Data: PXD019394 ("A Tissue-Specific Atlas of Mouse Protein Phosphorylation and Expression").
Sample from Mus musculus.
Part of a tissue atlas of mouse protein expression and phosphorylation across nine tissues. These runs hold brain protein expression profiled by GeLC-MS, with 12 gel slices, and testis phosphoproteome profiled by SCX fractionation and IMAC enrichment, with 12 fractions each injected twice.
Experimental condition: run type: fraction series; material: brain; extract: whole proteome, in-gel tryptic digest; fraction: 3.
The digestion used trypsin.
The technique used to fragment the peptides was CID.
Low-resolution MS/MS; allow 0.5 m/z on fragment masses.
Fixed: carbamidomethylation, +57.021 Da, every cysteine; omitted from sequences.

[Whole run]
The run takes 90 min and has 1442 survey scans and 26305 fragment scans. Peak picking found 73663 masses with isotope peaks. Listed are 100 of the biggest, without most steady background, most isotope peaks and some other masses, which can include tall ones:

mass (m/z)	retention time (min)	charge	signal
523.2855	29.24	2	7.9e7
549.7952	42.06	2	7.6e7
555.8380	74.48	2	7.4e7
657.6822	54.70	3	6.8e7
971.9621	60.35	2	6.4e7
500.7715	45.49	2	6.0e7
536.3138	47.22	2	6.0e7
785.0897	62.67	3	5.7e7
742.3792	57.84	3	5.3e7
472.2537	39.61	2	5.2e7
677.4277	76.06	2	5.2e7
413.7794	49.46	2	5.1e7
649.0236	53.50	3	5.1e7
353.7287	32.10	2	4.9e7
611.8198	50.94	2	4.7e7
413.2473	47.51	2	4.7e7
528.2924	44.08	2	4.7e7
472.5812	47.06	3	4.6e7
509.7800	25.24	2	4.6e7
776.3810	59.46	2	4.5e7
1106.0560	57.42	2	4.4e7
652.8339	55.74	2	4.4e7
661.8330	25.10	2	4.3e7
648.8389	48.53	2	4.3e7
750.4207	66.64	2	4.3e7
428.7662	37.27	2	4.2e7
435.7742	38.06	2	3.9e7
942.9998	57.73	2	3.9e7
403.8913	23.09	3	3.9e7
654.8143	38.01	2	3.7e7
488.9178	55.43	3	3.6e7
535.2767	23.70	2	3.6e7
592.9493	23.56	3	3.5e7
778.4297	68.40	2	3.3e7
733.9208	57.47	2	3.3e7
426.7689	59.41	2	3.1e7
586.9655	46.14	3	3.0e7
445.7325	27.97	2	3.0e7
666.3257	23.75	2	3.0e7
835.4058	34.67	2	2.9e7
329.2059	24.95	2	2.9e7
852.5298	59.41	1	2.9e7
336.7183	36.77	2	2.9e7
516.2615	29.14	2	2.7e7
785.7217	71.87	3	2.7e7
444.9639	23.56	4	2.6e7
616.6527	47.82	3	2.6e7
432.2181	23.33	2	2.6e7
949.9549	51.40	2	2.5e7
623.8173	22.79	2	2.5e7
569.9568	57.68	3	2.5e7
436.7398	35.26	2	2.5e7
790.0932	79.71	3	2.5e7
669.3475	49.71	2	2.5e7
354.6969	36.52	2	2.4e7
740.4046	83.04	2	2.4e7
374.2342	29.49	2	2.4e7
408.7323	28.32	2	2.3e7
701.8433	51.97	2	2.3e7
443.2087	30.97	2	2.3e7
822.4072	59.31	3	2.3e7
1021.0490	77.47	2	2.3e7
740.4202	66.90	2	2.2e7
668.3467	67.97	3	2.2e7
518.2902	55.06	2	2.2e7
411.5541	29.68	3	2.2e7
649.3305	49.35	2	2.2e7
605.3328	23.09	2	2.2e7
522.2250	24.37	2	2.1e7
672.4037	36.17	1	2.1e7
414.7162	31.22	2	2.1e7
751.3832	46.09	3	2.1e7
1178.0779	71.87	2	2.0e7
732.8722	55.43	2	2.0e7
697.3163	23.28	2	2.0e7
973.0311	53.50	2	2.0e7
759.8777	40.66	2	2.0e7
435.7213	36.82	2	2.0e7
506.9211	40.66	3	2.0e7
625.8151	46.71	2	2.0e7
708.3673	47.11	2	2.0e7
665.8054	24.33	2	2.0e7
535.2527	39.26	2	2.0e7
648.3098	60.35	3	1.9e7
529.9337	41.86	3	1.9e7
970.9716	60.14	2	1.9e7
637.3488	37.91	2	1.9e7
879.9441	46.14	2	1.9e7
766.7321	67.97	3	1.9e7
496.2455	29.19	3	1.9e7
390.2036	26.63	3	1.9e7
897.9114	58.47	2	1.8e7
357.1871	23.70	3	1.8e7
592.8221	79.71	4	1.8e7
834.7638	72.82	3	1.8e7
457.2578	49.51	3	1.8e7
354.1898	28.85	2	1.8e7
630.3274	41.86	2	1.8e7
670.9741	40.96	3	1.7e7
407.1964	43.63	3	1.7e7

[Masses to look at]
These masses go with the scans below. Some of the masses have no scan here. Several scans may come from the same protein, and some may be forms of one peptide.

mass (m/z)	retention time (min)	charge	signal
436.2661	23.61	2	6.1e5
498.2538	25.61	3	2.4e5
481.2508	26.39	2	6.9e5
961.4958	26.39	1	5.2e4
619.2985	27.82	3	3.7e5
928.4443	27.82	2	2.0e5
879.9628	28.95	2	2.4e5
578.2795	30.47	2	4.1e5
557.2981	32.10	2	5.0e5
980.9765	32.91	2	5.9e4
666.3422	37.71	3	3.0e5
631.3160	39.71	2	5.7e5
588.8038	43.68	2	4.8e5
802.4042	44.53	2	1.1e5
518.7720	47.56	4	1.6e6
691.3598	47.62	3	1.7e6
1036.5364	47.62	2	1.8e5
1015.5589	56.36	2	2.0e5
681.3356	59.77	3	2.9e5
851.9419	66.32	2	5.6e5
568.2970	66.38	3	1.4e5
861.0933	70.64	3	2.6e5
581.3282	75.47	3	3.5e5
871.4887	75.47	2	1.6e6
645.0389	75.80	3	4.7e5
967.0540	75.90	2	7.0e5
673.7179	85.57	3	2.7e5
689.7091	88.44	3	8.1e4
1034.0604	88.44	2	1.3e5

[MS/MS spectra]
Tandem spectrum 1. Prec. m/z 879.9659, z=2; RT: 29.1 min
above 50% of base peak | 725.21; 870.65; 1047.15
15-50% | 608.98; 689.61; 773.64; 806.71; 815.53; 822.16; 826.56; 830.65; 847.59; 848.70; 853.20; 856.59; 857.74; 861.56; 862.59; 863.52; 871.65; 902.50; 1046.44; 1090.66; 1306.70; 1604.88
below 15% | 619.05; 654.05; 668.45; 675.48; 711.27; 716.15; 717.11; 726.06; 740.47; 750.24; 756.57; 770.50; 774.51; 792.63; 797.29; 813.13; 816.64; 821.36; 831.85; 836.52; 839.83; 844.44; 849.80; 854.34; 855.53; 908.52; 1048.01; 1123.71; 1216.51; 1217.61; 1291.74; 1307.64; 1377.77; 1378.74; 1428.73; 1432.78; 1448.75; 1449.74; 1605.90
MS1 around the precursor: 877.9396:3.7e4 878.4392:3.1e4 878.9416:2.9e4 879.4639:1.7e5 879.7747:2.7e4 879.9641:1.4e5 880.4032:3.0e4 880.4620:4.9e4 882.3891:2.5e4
Fragment assignments:
| m/z | ion |
|---|---|
| 668.45 | y6 |
| 902.50 | y8 |
| 1216.51 | y11 |
| 608.98 | y11 2+ |
| 1432.78 | y13 |
| 717.11 | y13 2+ |
| 773.64 | y14 2+ |
| 856.59 | b8 |
| 1090.66 | b10 |
| 1306.70 | b12 |
| 1377.77 | b13 |
| 1448.75 | b14 |
| 725.21 | b14 2+ |
| 806.71 | b15 2+ |
| 870.65 | prec-H2O 2+ |
| 857.74 | b8 isotope |
| 1307.64 | b12 isotope |
| 1378.74 | b13 isotope |
| 1449.74 | b14 isotope |
Match: IVITDTGRPHSEAAYK with an M+1 precursor
Reliability: 99%
Protein: Contactin-associated protein-like 4 (Cntnap4, Q99P47)

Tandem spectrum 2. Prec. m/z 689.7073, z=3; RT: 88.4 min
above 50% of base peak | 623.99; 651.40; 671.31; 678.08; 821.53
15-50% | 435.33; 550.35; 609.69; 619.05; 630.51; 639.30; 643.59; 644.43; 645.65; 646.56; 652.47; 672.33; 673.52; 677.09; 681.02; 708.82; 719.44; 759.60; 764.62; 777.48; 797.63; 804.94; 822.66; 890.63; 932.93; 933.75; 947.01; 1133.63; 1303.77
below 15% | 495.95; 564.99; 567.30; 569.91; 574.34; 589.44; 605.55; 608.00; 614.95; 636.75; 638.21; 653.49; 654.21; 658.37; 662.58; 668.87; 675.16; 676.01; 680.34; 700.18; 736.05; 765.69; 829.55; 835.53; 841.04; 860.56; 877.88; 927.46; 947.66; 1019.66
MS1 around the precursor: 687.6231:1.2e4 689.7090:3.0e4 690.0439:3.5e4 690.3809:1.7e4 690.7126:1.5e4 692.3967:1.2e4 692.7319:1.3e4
Fragment assignments:
| m/z | ion |
|---|---|
| 435.33 | y3 |
| 550.35 | y4 |
| 651.40 | y5 |
| 764.62 | y6 |
| 821.53 | y7 |
| 589.44 | y10 2+ |
| 719.44 | y12 2+ |
| 797.63 | y14 2+ |
| 841.04 | y15 2+ |
| 630.51 | b7 |
| 777.48 | b8 |
| 1019.66 | b10 |
| 1133.63 | b11 |
| 567.30 | b11 2+ |
| 623.99 | b12 2+ |
| 1303.77 | b13 |
| 759.60 | b15 2+ |
| 947.01 | b18 2+ |
| 614.95 | b12-H2O 2+ |
| 643.59 | b13-H2O 2+ |
| 890.63 | b17 2+ or b9 |
| 765.69 | y6 isotope |
| 822.66 | y7 isotope |
Match: TTALSGVFLENLGITDFIR
Reliability: 99%
Protein: Contactin-associated protein-like 4 (Cntnap4, Q99P47)

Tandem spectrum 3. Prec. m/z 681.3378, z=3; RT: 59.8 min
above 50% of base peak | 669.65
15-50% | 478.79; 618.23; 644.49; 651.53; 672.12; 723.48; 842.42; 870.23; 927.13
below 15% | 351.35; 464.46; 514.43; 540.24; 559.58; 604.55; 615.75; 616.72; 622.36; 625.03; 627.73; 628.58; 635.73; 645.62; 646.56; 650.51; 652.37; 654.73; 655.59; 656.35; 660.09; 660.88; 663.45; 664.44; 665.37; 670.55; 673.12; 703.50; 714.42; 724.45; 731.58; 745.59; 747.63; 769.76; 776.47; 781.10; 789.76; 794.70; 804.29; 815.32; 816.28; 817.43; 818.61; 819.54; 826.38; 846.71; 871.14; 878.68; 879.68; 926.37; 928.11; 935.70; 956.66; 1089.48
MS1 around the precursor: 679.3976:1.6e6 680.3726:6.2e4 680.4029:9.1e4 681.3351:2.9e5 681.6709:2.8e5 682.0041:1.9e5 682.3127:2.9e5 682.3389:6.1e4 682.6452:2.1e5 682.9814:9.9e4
Fragment assignments:
| m/z | ion |
|---|---|
| 351.35 | y3 |
| 464.46 | y4 |
| 622.36 | y6 |
| 723.48 | y7 |
| 669.65 | y13 2+ |
| 935.70 | y18 2+ |
| 817.43 | b8 |
| 625.03 | b12 2+ |
| 789.76 | b16 2+ |
| 846.71 | b17 2+ |
| 776.47 | y8-H2O |
| 615.75 | b12-H2O 2+ |
| 651.53 | b13-H2O 2+ |
| 781.10 | b16-H2O 2+ |
| 724.45 | y7 isotope |
Match: ATLSDSEIETNSATSAIFGK
Reliability: 90%
Protein: MAP kinase-activating death domain protein (Madd, Q80U28)

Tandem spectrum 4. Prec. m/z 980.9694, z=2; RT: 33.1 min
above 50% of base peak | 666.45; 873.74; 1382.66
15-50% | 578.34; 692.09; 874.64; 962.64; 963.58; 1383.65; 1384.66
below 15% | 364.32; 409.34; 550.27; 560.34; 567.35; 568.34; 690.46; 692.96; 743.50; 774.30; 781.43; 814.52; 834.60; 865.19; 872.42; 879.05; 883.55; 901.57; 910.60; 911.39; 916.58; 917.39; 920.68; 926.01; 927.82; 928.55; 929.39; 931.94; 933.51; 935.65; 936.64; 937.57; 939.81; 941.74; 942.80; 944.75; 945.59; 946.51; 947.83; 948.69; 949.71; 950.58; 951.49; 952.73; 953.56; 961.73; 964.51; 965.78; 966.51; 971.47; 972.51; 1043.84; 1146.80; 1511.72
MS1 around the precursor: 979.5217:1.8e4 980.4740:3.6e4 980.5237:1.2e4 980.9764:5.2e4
Fragment assignments:
| m/z | ion |
|---|---|
| 814.52 | y7 |
| 901.57 | y8 |
| 972.51 | y9 |
| 1382.66 | y13 |
| 692.09 | y13 2+ |
| 1511.72 | y14 |
| 873.74 | y16 2+ |
| 578.34 | b5 |
| 883.55 | y8-H2O |
| 560.34 | b5-H2O |
| 550.27 | a5 |
| 1383.65 | y13 isotope |
Match: TLPHEPPSEASPGQVEER with an M+1 precursor
Reliability: 75%
Close rivals: another sequence or form - 25%
Protein: Erythrocyte membrane protein band 4.1 like 1 (Epb41l1, E9PV14), if the peptide is right

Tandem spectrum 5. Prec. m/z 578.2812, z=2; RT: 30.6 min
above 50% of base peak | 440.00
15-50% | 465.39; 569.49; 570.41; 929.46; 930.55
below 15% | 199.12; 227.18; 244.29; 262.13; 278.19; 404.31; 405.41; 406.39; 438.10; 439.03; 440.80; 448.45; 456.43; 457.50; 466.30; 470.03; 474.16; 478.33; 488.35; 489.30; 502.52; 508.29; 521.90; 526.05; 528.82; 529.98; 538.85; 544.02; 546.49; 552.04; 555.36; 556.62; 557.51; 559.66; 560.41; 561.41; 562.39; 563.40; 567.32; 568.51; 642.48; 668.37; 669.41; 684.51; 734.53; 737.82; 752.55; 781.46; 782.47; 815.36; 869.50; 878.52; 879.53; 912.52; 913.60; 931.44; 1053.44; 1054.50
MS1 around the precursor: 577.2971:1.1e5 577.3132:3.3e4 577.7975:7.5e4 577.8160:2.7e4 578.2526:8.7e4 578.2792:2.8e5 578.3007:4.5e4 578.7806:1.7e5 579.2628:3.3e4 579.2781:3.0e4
Fragment assignments:
| m/z | ion |
|---|---|
| 244.29 | y2 |
| 404.31 | y3 |
| 567.32 | y4 |
| 668.37 | y5 |
| 815.36 | y6 |
| 929.46 | y7 |
| 465.39 | y7 2+ |
| 488.35 | b4 |
| 752.55 | b6 |
| 456.43 | y7-H2O 2+ |
| 734.53 | b6-H2O |
| 199.12 | a2 |
| 569.49 | prec-H2O 2+ |
| 669.41 | y5 isotope |
Match: LINM[+15.9949]TYCPK
Reliability: 99%
Protein: MAP kinase-activating death domain protein (Madd, Q80U28)

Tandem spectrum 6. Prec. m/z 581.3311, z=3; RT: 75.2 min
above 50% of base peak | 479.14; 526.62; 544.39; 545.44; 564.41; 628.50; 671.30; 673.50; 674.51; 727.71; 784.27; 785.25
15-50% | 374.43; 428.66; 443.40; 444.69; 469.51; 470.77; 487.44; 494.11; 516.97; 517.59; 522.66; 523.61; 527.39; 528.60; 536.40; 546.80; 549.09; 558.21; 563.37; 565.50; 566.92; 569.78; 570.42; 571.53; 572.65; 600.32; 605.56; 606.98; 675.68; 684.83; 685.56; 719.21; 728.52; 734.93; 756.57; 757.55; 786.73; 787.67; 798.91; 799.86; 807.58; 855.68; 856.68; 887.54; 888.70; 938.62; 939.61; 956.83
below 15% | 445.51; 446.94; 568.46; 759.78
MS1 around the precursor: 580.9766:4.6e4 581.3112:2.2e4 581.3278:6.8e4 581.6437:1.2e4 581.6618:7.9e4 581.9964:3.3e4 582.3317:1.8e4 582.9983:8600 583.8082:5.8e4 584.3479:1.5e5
Fragment assignments:
| m/z | ion |
|---|---|
| 374.43 | y3 |
| 487.44 | y4 |
| 544.39 | y5 |
| 673.50 | y6 |
| 786.73 | y7 |
| 444.69 | y8 2+ |
| 494.11 | y9 2+ |
| 558.21 | y10 2+ |
| 671.30 | y12 2+ |
| 756.57 | b8 |
| 855.68 | b9 |
| 428.66 | b9 2+ |
| 479.14 | b10 2+ |
| 798.91 | b16 2+ |
| 469.51 | y4-H2O |
| 938.62 | b10-H2O |
| 628.50 | b7 or b13 2+ |
| 674.51 | y6 isotope |
| 757.55 | b8 isotope |
| 787.67 | y7 isotope |
| 856.68 | b9 isotope |
Match: TGEGGLLQVTLEGINLK
Reliability: 99%
Protein: MAP kinase-activating death domain protein (Madd, Q80U28)

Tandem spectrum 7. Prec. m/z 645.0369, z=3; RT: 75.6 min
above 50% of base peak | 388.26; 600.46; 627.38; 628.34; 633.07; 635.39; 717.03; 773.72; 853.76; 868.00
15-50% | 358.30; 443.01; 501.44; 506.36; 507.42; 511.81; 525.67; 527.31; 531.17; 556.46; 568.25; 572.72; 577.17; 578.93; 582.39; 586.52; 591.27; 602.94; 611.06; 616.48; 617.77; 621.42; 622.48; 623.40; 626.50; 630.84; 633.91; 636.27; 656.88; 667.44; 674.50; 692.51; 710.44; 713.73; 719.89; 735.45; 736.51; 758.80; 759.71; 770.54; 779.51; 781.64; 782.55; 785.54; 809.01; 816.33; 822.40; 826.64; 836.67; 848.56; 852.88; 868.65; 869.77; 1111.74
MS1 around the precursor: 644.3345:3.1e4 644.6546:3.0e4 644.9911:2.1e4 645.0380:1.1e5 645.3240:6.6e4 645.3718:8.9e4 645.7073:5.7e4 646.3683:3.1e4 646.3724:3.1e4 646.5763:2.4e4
Fragment assignments:
| m/z | ion |
|---|---|
| 388.26 | y4 |
| 501.44 | y5 |
| 600.46 | y6 |
| 713.73 | y7 |
| 770.54 | y8 |
| 868.00 | y18 2+ |
| 582.39 | b12 2+ |
| 611.06 | b13 2+ |
| 667.44 | b14 2+ |
| 717.03 | b15 2+ |
| 773.72 | b16 2+ |
| 822.40 | b17 2+ |
Match: VVPEGTEGPALLGLVLPSGK
Reliability: 90%
Protein: Erythrocyte membrane protein band 4.1 like 1 (Epb41l1, E9PV14)

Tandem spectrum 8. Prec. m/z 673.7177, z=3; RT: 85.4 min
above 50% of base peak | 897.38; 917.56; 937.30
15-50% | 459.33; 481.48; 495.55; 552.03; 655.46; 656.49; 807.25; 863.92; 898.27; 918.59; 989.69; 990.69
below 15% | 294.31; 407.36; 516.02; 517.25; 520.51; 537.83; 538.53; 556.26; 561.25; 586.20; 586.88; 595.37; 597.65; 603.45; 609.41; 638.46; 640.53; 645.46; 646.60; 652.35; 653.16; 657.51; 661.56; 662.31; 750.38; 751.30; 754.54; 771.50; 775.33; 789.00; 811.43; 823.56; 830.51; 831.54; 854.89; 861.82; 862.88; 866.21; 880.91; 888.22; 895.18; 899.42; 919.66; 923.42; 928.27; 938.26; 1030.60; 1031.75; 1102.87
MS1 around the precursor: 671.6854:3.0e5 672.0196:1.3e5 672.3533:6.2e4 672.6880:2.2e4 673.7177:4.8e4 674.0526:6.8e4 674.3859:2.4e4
Fragment assignments:
| m/z | ion |
|---|---|
| 294.31 | y2 |
| 407.36 | y3 |
| 520.51 | y4 |
| 830.51 | y6 |
| 917.56 | y7 |
| 459.33 | y7 2+ |
| 1030.60 | y8 |
| 516.02 | y8 2+ |
| 754.54 | y12 2+ |
| 861.82 | y14 2+ |
| 897.38 | y15 2+ |
| 989.69 | b9 |
| 495.55 | b9 2+ |
| 1102.87 | b10 |
| 552.03 | b10 2+ |
| 595.37 | b11 2+ |
| 750.38 | b13 2+ |
| 807.25 | b14 2+ |
| 863.92 | b15 2+ |
| 937.30 | b16 2+ |
| 888.22 | y15-H2O 2+ |
| 928.27 | b16-H2O 2+ |
| 918.59 | y7 isotope |
| 990.69 | b9 isotope |
Match: LLATLLHNLISYM[+15.9949]LLM[+15.9949]K
Reliability: 99%
Protein: MAP kinase-activating death domain protein (Madd, Q80U28)

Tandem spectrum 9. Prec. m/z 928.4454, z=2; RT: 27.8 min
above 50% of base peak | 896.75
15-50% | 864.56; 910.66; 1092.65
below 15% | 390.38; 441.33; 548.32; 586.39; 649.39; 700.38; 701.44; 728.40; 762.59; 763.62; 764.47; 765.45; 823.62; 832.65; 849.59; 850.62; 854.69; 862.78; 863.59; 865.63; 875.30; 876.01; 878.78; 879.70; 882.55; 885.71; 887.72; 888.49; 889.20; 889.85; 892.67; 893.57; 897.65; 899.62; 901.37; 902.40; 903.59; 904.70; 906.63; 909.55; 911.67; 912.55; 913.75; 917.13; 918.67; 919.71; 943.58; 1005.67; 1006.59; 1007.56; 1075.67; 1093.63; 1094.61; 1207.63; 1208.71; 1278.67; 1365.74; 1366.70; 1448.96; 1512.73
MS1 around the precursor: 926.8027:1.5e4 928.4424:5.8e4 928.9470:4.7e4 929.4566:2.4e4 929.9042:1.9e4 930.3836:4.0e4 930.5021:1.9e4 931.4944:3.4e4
Fragment assignments:
| m/z | ion |
|---|---|
| 390.38 | y3 |
| 548.32 | y5 |
| 762.59 | y7 |
| 849.59 | y8 |
| 1005.67 | y10 |
| 1092.65 | y11 |
| 1278.67 | y13 |
| 1365.74 | y14 |
| 864.56 | y17 2+ |
| 764.47 | b7 |
| 1007.56 | b10 |
| 919.71 | prec-H2O 2+ |
| 763.62 | y7 isotope |
| 765.45 | b7 isotope |
| 850.62 | y8 isotope |
| 1006.59 | y10 isotope |
| 1093.63 | y11 isotope |
| 1366.70 | y14 isotope |
Match: KSQM[+15.9949]SADSGVSLTSASQR
Reliability: 99%
Protein: MAP kinase-activating death domain protein (Madd, Q80U28)

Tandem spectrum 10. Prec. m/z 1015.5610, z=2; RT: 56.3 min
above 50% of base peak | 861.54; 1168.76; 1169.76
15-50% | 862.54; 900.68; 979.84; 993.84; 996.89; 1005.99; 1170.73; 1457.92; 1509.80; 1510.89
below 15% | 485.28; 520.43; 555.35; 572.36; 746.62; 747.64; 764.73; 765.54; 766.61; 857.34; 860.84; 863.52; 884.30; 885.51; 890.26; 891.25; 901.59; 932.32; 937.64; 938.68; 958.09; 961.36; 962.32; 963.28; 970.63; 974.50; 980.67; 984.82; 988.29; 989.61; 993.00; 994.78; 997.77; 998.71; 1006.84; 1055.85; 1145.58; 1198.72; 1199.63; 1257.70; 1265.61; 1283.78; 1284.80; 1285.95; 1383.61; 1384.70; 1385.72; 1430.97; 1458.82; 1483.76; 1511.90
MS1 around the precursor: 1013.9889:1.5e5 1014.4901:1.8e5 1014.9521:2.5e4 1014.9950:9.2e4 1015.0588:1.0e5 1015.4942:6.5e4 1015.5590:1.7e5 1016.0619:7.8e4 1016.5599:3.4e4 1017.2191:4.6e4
Fragment assignments:
| m/z | ion |
|---|---|
| 572.36 | y5 |
| 885.51 | y8 |
| 1055.85 | y10 |
| 1168.76 | y11 |
| 1283.78 | y12 |
| 1509.80 | y14 |
| 884.30 | y16 2+ |
| 520.43 | b4 |
| 861.54 | b7 |
| 974.50 | b8 |
| 1257.70 | b11 |
| 1457.92 | b13 |
| 555.35 | y5-NH3 |
| 746.62 | b6 or y14-H2O 2+ |
| 1005.99 | prec-H2O 2+ |
| 862.54 | b7 isotope |
| 1169.76 | y11 isotope |
| 1284.80 | y12 isotope |
| 1458.82 | b13 isotope |
| 1510.89 | y14 isotope |
Match: VYTRPEDLGLLTVPATQR with an M+1 precursor
Reliability: 99%
Protein: Erythrocyte membrane protein band 4.1 like 1 (Epb41l1, E9PV14)

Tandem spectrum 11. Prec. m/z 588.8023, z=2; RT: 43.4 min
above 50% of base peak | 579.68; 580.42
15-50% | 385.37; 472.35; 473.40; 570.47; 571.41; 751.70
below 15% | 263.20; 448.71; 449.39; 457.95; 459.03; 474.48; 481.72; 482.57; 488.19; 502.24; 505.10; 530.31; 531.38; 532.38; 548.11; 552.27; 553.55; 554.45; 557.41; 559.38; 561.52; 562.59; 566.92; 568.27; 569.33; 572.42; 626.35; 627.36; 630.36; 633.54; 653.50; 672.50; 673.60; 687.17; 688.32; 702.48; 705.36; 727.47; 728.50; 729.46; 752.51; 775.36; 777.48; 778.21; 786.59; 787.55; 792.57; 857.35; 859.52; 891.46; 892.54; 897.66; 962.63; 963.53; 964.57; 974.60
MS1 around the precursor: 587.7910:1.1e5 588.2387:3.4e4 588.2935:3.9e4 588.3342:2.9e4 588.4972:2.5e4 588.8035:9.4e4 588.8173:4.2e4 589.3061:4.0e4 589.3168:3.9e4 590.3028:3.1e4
Fragment assignments:
| m/z | ion |
|---|---|
| 385.37 | y3 |
| 472.35 | y4 |
| 672.50 | y6 |
| 786.59 | y7 |
| 457.95 | y8 2+ |
| 263.20 | b2 |
| 705.36 | b6 |
| 488.19 | b4-NH3 |
| 688.32 | b6-NH3 |
| 775.36 | b7-NH3 |
| 579.68 | prec-H2O 2+ |
Match: FDQNSLSPIR
Reliability: 99%
Protein: Contactin-associated protein-like 4 (Cntnap4, Q99P47)

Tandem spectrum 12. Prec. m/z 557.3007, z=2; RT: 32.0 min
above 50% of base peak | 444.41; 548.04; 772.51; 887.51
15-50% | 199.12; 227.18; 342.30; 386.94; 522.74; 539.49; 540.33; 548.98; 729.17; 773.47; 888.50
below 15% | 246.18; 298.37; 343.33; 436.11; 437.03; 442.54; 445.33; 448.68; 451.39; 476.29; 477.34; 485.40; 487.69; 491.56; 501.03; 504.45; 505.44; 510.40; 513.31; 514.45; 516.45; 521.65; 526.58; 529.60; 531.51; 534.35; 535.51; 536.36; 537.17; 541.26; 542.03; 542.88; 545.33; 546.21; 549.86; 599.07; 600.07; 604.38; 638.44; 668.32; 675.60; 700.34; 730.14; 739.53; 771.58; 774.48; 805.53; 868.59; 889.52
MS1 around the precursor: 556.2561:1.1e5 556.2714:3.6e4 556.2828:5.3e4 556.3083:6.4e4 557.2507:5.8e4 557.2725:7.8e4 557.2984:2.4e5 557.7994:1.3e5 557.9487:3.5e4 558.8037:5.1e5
Fragment assignments:
| m/z | ion |
|---|---|
| 246.18 | y2 |
| 476.29 | y4 |
| 604.38 | y5 |
| 772.51 | y7 |
| 386.94 | y7 2+ |
| 887.51 | y8 |
| 444.41 | y8 2+ |
| 501.03 | y9 2+ |
| 227.18 | b2 |
| 342.30 | b3 |
| 510.40 | b5 |
| 638.44 | b6 |
| 739.53 | b7 |
| 868.59 | b8 |
| 199.12 | a2 |
| 548.04 | prec-H2O 2+ |
| 477.34 | y4 isotope |
| 773.47 | y7 isotope |
| 888.50 | y8 isotope |
Match: LLDPAQTEAR
Reliability: 99%
Protein: Erythrocyte membrane protein band 4.1 like 1 (Epb41l1, E9PV14)

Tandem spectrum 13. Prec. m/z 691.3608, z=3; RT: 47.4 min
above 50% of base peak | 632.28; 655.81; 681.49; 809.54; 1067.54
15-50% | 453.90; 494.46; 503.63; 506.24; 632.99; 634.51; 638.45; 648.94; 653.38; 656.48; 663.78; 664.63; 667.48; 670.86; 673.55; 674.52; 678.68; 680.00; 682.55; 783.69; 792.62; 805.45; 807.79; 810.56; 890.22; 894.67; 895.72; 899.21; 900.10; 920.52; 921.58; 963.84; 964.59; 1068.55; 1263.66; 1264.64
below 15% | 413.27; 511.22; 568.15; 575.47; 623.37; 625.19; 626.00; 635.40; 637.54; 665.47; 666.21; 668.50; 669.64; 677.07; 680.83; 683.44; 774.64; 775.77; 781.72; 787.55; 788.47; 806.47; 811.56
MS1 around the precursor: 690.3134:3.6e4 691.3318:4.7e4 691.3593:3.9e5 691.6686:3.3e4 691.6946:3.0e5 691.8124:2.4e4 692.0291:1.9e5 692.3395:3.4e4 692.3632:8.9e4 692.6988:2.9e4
Fragment assignments:
| m/z | ion |
|---|---|
| 506.24 | y4 |
| 805.45 | y7 |
| 920.52 | y8 |
| 1067.54 | y9 |
| 1263.66 | y11 |
| 632.28 | y11 2+ |
| 781.72 | y14 2+ |
| 894.67 | y16 2+ |
| 681.49 | b6 |
| 809.54 | b7 |
| 453.90 | b8 2+ |
| 503.63 | b9 2+ |
| 634.51 | b11 2+ |
| 899.21 | b16 2+ |
| 963.84 | b17 2+ or y17-H2O 2+ |
| 682.55 | b6 isotope |
| 806.47 | y7 isotope |
| 810.56 | b7 isotope |
| 921.58 | y8 isotope |
| 1068.55 | y9 isotope |
| 1264.64 | y11 isotope |
Match: QRPEGIKPVFDLGETEEK
Reliability: 99%
Protein: MAP kinase-activating death domain protein (Madd, Q80U28)

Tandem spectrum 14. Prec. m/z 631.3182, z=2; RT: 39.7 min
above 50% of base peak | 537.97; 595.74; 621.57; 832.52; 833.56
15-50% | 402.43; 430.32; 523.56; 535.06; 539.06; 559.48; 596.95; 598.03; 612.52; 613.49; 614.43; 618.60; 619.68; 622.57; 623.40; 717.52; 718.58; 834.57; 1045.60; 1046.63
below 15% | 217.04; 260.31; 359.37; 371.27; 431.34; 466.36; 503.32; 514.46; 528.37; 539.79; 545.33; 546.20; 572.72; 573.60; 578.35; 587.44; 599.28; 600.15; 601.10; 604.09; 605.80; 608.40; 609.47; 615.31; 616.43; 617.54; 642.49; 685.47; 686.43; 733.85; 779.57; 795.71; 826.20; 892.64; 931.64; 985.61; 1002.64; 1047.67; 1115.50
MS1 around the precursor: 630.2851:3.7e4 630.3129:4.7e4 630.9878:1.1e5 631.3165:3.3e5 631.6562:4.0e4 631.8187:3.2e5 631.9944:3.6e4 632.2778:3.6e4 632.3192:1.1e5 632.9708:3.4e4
Fragment assignments:
| m/z | ion |
|---|---|
| 260.31 | y2 |
| 359.37 | y3 |
| 559.48 | y5 |
| 717.52 | y7 |
| 832.52 | y8 |
| 931.64 | y9 |
| 466.36 | y9 2+ |
| 1045.60 | y10 |
| 523.56 | y10 2+ |
| 217.04 | b2 |
| 545.33 | b5 |
| 1002.64 | b10 |
| 1115.50 | b11 |
| 613.49 | y6-NH3 |
| 514.46 | y10-H2O 2+ |
| 528.37 | b5-NH3 |
| 685.47 | b7-H2O |
| 430.32 | b4 or y4 |
| 833.56 | y8 isotope |
| 1046.63 | y10 isotope |
Match: SENVDSAEAVLK
Reliability: 99%
Protein: Contactin-associated protein-like 4 (Cntnap4, Q99P47)

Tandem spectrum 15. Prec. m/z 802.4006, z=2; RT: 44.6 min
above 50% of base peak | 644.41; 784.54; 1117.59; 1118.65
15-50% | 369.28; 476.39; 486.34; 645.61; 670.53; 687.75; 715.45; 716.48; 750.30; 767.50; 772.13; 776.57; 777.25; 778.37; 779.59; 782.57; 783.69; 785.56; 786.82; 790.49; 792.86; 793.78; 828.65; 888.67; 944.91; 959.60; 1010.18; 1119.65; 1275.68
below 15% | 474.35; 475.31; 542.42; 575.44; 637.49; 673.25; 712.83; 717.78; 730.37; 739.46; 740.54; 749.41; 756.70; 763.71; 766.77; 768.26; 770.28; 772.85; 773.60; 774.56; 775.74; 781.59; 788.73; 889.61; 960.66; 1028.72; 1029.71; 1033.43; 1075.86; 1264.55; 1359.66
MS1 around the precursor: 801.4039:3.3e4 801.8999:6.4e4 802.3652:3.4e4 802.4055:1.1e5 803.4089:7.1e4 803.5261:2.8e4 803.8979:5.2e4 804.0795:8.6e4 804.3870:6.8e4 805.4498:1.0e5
Fragment assignments:
| m/z | ion |
|---|---|
| 644.41 | y6 |
| 715.45 | y7 |
| 828.65 | y8 |
| 1028.72 | y10 |
| 1359.66 | y13 |
| 575.44 | b5 |
| 888.67 | b8 |
| 959.60 | b9 |
| 792.86 | prec-H2O 2+ |
| 793.78 | prec-NH3 2+ |
| 645.61 | y6 isotope |
| 889.61 | b8 isotope |
| 960.66 | b9 isotope |
Match: KDSEDSLLAPSLGDR with an M+1 precursor
Reliability: 55%
Close rivals: another sequence or form - 45%
Protein: Erythrocyte membrane protein band 4.1 like 1 (Epb41l1, E9PV14), if the peptide is right

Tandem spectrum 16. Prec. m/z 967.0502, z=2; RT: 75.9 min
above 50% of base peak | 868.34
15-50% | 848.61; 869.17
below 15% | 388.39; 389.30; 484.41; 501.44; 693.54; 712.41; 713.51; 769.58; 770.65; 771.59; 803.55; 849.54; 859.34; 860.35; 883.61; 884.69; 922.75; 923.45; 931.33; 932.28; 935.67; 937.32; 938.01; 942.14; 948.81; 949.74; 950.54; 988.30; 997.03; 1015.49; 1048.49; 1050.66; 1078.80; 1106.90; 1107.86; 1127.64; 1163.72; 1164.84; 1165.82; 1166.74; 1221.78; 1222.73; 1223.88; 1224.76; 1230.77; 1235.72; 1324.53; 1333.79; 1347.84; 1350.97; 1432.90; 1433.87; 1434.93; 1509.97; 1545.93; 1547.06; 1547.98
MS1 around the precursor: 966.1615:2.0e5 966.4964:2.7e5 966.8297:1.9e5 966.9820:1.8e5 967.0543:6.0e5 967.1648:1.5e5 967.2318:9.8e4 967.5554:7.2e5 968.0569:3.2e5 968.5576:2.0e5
Same neutral mass as scan 7, at another charge and at about the same time. Shared peaks include scan 7's y4, y5, y8 and y18 2+.
Fragment assignments:
| m/z | ion |
|---|---|
| 388.39 | y4 |
| 501.44 | y5 |
| 770.65 | y8 |
| 883.61 | y9 |
| 1164.84 | y12 |
| 1221.78 | y13 |
| 1350.97 | y14 |
| 868.34 | y18 2+ |
| 712.41 | b7 |
| 1163.72 | b12 |
| 1432.90 | b15 |
| 1545.93 | b16 |
| 848.61 | b9-H2O |
| 389.30 | y4 isotope |
| 771.59 | y8 isotope |
| 849.54 | b9-H2O isotope |
| 1165.82 | y12 isotope |
| 1222.73 | y13 isotope |
| 1547.06 | b16 isotope |
Match: VVPEGTEGPALLGLVLPSGK
Reliability: 99%
Protein: Erythrocyte membrane protein band 4.1 like 1 (Epb41l1, E9PV14)

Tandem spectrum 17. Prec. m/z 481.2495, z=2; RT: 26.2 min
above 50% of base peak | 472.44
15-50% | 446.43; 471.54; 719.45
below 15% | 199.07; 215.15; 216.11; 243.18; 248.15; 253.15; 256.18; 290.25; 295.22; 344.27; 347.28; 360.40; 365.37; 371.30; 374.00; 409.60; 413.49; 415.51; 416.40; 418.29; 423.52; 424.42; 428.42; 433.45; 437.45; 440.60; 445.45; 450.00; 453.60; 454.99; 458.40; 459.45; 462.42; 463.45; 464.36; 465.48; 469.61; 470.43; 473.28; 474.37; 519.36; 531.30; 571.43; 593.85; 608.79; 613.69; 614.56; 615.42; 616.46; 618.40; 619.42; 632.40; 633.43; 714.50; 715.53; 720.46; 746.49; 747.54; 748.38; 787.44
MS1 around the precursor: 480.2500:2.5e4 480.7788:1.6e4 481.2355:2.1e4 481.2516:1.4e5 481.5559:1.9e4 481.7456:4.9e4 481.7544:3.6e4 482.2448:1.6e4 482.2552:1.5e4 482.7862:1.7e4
Fragment assignments:
| m/z | ion |
|---|---|
| 418.29 | y3 |
| 618.40 | y5 |
| 719.45 | y6 |
| 243.18 | b2 |
| 215.15 | a2 |
| 472.44 | prec-H2O 2+ |
| 619.42 | y5 isotope |
| 720.46 | y6 isotope |
Match: LETSLQDR
Reliability: 99%
Protein: Erythrocyte membrane protein band 4.1 like 1 (Epb41l1, E9PV14)

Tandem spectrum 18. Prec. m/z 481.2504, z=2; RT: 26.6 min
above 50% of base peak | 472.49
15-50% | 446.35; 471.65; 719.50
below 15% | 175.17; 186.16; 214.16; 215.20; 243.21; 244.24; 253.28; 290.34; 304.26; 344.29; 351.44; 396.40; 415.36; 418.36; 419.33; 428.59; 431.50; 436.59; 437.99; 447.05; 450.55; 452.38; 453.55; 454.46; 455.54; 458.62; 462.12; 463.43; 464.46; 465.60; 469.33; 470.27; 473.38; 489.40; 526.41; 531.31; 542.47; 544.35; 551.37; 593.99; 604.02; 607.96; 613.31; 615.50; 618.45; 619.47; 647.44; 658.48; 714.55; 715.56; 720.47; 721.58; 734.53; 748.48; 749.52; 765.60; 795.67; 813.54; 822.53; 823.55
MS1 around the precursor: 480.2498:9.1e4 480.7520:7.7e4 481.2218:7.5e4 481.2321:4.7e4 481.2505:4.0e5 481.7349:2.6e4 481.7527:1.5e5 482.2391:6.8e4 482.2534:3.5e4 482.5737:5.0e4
Same precursor as scan 17 and at about the same time. Shared peaks include scan 17's b2, y3, y5 and y6.
Fragment assignments:
| m/z | ion |
|---|---|
| 290.34 | y2 |
| 418.36 | y3 |
| 531.31 | y4 |
| 618.45 | y5 |
| 719.50 | y6 |
| 243.21 | b2 |
| 344.29 | b3 |
| 544.35 | b5 |
| 215.20 | a2 |
| 472.49 | prec-H2O 2+ |
| 419.33 | y3 isotope |
| 619.47 | y5 isotope |
| 720.47 | y6 isotope |
Match: LETSLQDR
Reliability: 98%
Protein: Erythrocyte membrane protein band 4.1 like 1 (Epb41l1, E9PV14)

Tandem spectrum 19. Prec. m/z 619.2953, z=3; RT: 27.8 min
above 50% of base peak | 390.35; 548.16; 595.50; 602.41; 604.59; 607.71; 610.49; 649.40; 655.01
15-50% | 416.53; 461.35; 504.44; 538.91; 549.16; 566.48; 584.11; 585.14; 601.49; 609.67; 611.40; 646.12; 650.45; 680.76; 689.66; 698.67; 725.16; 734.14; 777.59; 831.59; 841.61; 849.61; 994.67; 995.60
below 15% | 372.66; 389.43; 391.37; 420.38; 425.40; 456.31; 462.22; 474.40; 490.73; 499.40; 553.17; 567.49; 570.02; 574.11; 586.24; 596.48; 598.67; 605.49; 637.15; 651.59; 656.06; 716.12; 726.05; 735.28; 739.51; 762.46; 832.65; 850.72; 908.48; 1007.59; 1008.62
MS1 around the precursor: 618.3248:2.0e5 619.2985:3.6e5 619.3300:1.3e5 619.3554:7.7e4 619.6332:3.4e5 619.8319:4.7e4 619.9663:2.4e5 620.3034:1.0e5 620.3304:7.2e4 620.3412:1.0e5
Same neutral mass as scan 9, at another charge and at about the same time. Shared peaks include scan 9's b10, y3, y7 and y8.
Fragment assignments:
| m/z | ion |
|---|---|
| 390.35 | y3 |
| 461.35 | y4 |
| 762.46 | y7 |
| 849.61 | y8 |
| 908.48 | b9 |
| 1007.59 | b10 |
| 504.44 | b10 2+ |
| 548.16 | b11 2+ |
| 655.01 | b13 2+ |
| 698.67 | b14 2+ |
| 734.14 | b15 2+ |
| 777.59 | b16 2+ |
| 841.61 | b17 2+ |
| 595.50 | b12-H2O 2+ or y12-H2O 2+ |
| 604.59 | y12 2+ or b12 2+ |
| 649.40 | y6 or b6 |
| 391.37 | y3 isotope |
| 462.22 | y4 isotope |
| 850.72 | y8 isotope |
| 1008.62 | b10 isotope |
Match: KSQM[+15.9949]SADSGVSLTSASQR
Reliability: 90%
Protein: MAP kinase-activating death domain protein (Madd, Q80U28)

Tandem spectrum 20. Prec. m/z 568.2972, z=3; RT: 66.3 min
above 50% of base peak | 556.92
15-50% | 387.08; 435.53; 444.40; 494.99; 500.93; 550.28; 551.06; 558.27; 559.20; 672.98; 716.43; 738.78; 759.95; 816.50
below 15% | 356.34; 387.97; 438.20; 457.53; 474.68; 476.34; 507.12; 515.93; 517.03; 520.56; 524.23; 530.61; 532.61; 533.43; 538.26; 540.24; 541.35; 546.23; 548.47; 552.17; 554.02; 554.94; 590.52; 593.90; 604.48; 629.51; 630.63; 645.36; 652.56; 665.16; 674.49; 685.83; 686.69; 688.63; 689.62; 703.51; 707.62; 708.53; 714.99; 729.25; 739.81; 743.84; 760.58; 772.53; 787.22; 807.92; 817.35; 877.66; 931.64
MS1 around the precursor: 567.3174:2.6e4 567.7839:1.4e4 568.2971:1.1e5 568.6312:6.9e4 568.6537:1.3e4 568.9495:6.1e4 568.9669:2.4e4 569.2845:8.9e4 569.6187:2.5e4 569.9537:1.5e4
Compared with scan 12, this peptide measures about 589.28 Da heavier. Recurring here: that scan's y4, y5, y7, y8 2+ and y9 2+. Shifted by that mass: that scan's b2 to 816.50 (b8 here), b3 to 931.64 (b9 here).
Fragment assignments:
| m/z | ion |
|---|---|
| 476.34 | y4 |
| 604.48 | y5 |
| 772.53 | y7 |
| 444.40 | y8 2+ |
| 500.93 | y9 2+ |
| 556.92 | y10 2+ |
| 674.49 | y12 2+ |
| 738.78 | y13 2+ |
| 356.34 | b4 |
| 703.51 | b7 |
| 816.50 | b8 |
| 931.64 | b9 |
| 550.28 | b11 2+ |
| 817.35 | b8 isotope |
Match: GGLQSFLLDPAQTEAR
Reliability: 99%
Protein: Erythrocyte membrane protein band 4.1 like 1 (Epb41l1, E9PV14)

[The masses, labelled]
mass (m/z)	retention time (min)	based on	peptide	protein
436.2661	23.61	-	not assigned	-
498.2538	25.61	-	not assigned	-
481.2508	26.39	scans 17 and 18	LETSLQDR	Epb41l1
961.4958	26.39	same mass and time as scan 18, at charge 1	LETSLQDR	Epb41l1
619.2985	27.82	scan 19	KSQM[+15.9949]SADSGVSLTSASQR	Madd
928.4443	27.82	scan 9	KSQM[+15.9949]SADSGVSLTSASQR	Madd
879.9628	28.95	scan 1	IVITDTGRPHSEAAYK with an M+1 precursor	Cntnap4
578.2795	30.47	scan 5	LINM[+15.9949]TYCPK	Madd
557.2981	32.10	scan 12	LLDPAQTEAR	Epb41l1
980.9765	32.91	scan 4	TLPHEPPSEASPGQVEER with an M+1 precursor (uncertain)	Epb41l1, if the peptide is right
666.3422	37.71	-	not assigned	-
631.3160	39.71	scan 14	SENVDSAEAVLK	Cntnap4
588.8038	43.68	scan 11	FDQNSLSPIR	Cntnap4
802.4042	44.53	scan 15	KDSEDSLLAPSLGDR with an M+1 precursor (uncertain)	Epb41l1, if the peptide is right
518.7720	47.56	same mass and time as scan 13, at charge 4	QRPEGIKPVFDLGETEEK	Madd
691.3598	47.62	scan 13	QRPEGIKPVFDLGETEEK	Madd
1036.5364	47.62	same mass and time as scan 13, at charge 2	QRPEGIKPVFDLGETEEK	Madd
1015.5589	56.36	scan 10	VYTRPEDLGLLTVPATQR with an M+1 precursor	Epb41l1
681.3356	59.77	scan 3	ATLSDSEIETNSATSAIFGK	Madd
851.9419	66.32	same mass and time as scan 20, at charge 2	GGLQSFLLDPAQTEAR	Epb41l1
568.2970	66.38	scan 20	GGLQSFLLDPAQTEAR	Epb41l1
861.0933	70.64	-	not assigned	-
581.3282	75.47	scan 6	TGEGGLLQVTLEGINLK	Madd
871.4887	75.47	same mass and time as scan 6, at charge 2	TGEGGLLQVTLEGINLK	Madd
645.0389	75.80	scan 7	VVPEGTEGPALLGLVLPSGK	Epb41l1
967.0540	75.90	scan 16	VVPEGTEGPALLGLVLPSGK	Epb41l1
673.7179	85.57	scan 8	LLATLLHNLISYM[+15.9949]LLM[+15.9949]K	Madd
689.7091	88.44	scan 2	TTALSGVFLENLGITDFIR	Cntnap4
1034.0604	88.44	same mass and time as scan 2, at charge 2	TTALSGVFLENLGITDFIR	Cntnap4

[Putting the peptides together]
- Scans 1, 2, 11 and 14: 4 peptides of Contactin-associated protein-like 4 (Cntnap4, Q99P47). These scans cover residues 198-207, 766-781, 825-843 and 1281-1292 of its 1310 residues.
- Scans 3, 5, 6, 8, 9, 13 and 19: 6 peptides of MAP kinase-activating death domain protein (Madd, Q80U28). These scans cover residues 1137-1172, 1234-1253, 1366-1382, 1479-1487 and 1549-1565 of its 1577 residues.
- Scans 7, 10, 12, 16, 17, 18 and 20: 5 peptides of Erythrocyte membrane protein band 4.1 like 1 (Epb41l1, E9PV14). These scans cover residues 566-583, 719-734 and 1045-1072 of its 1556 residues. Scans 4 and 15 may belong here too.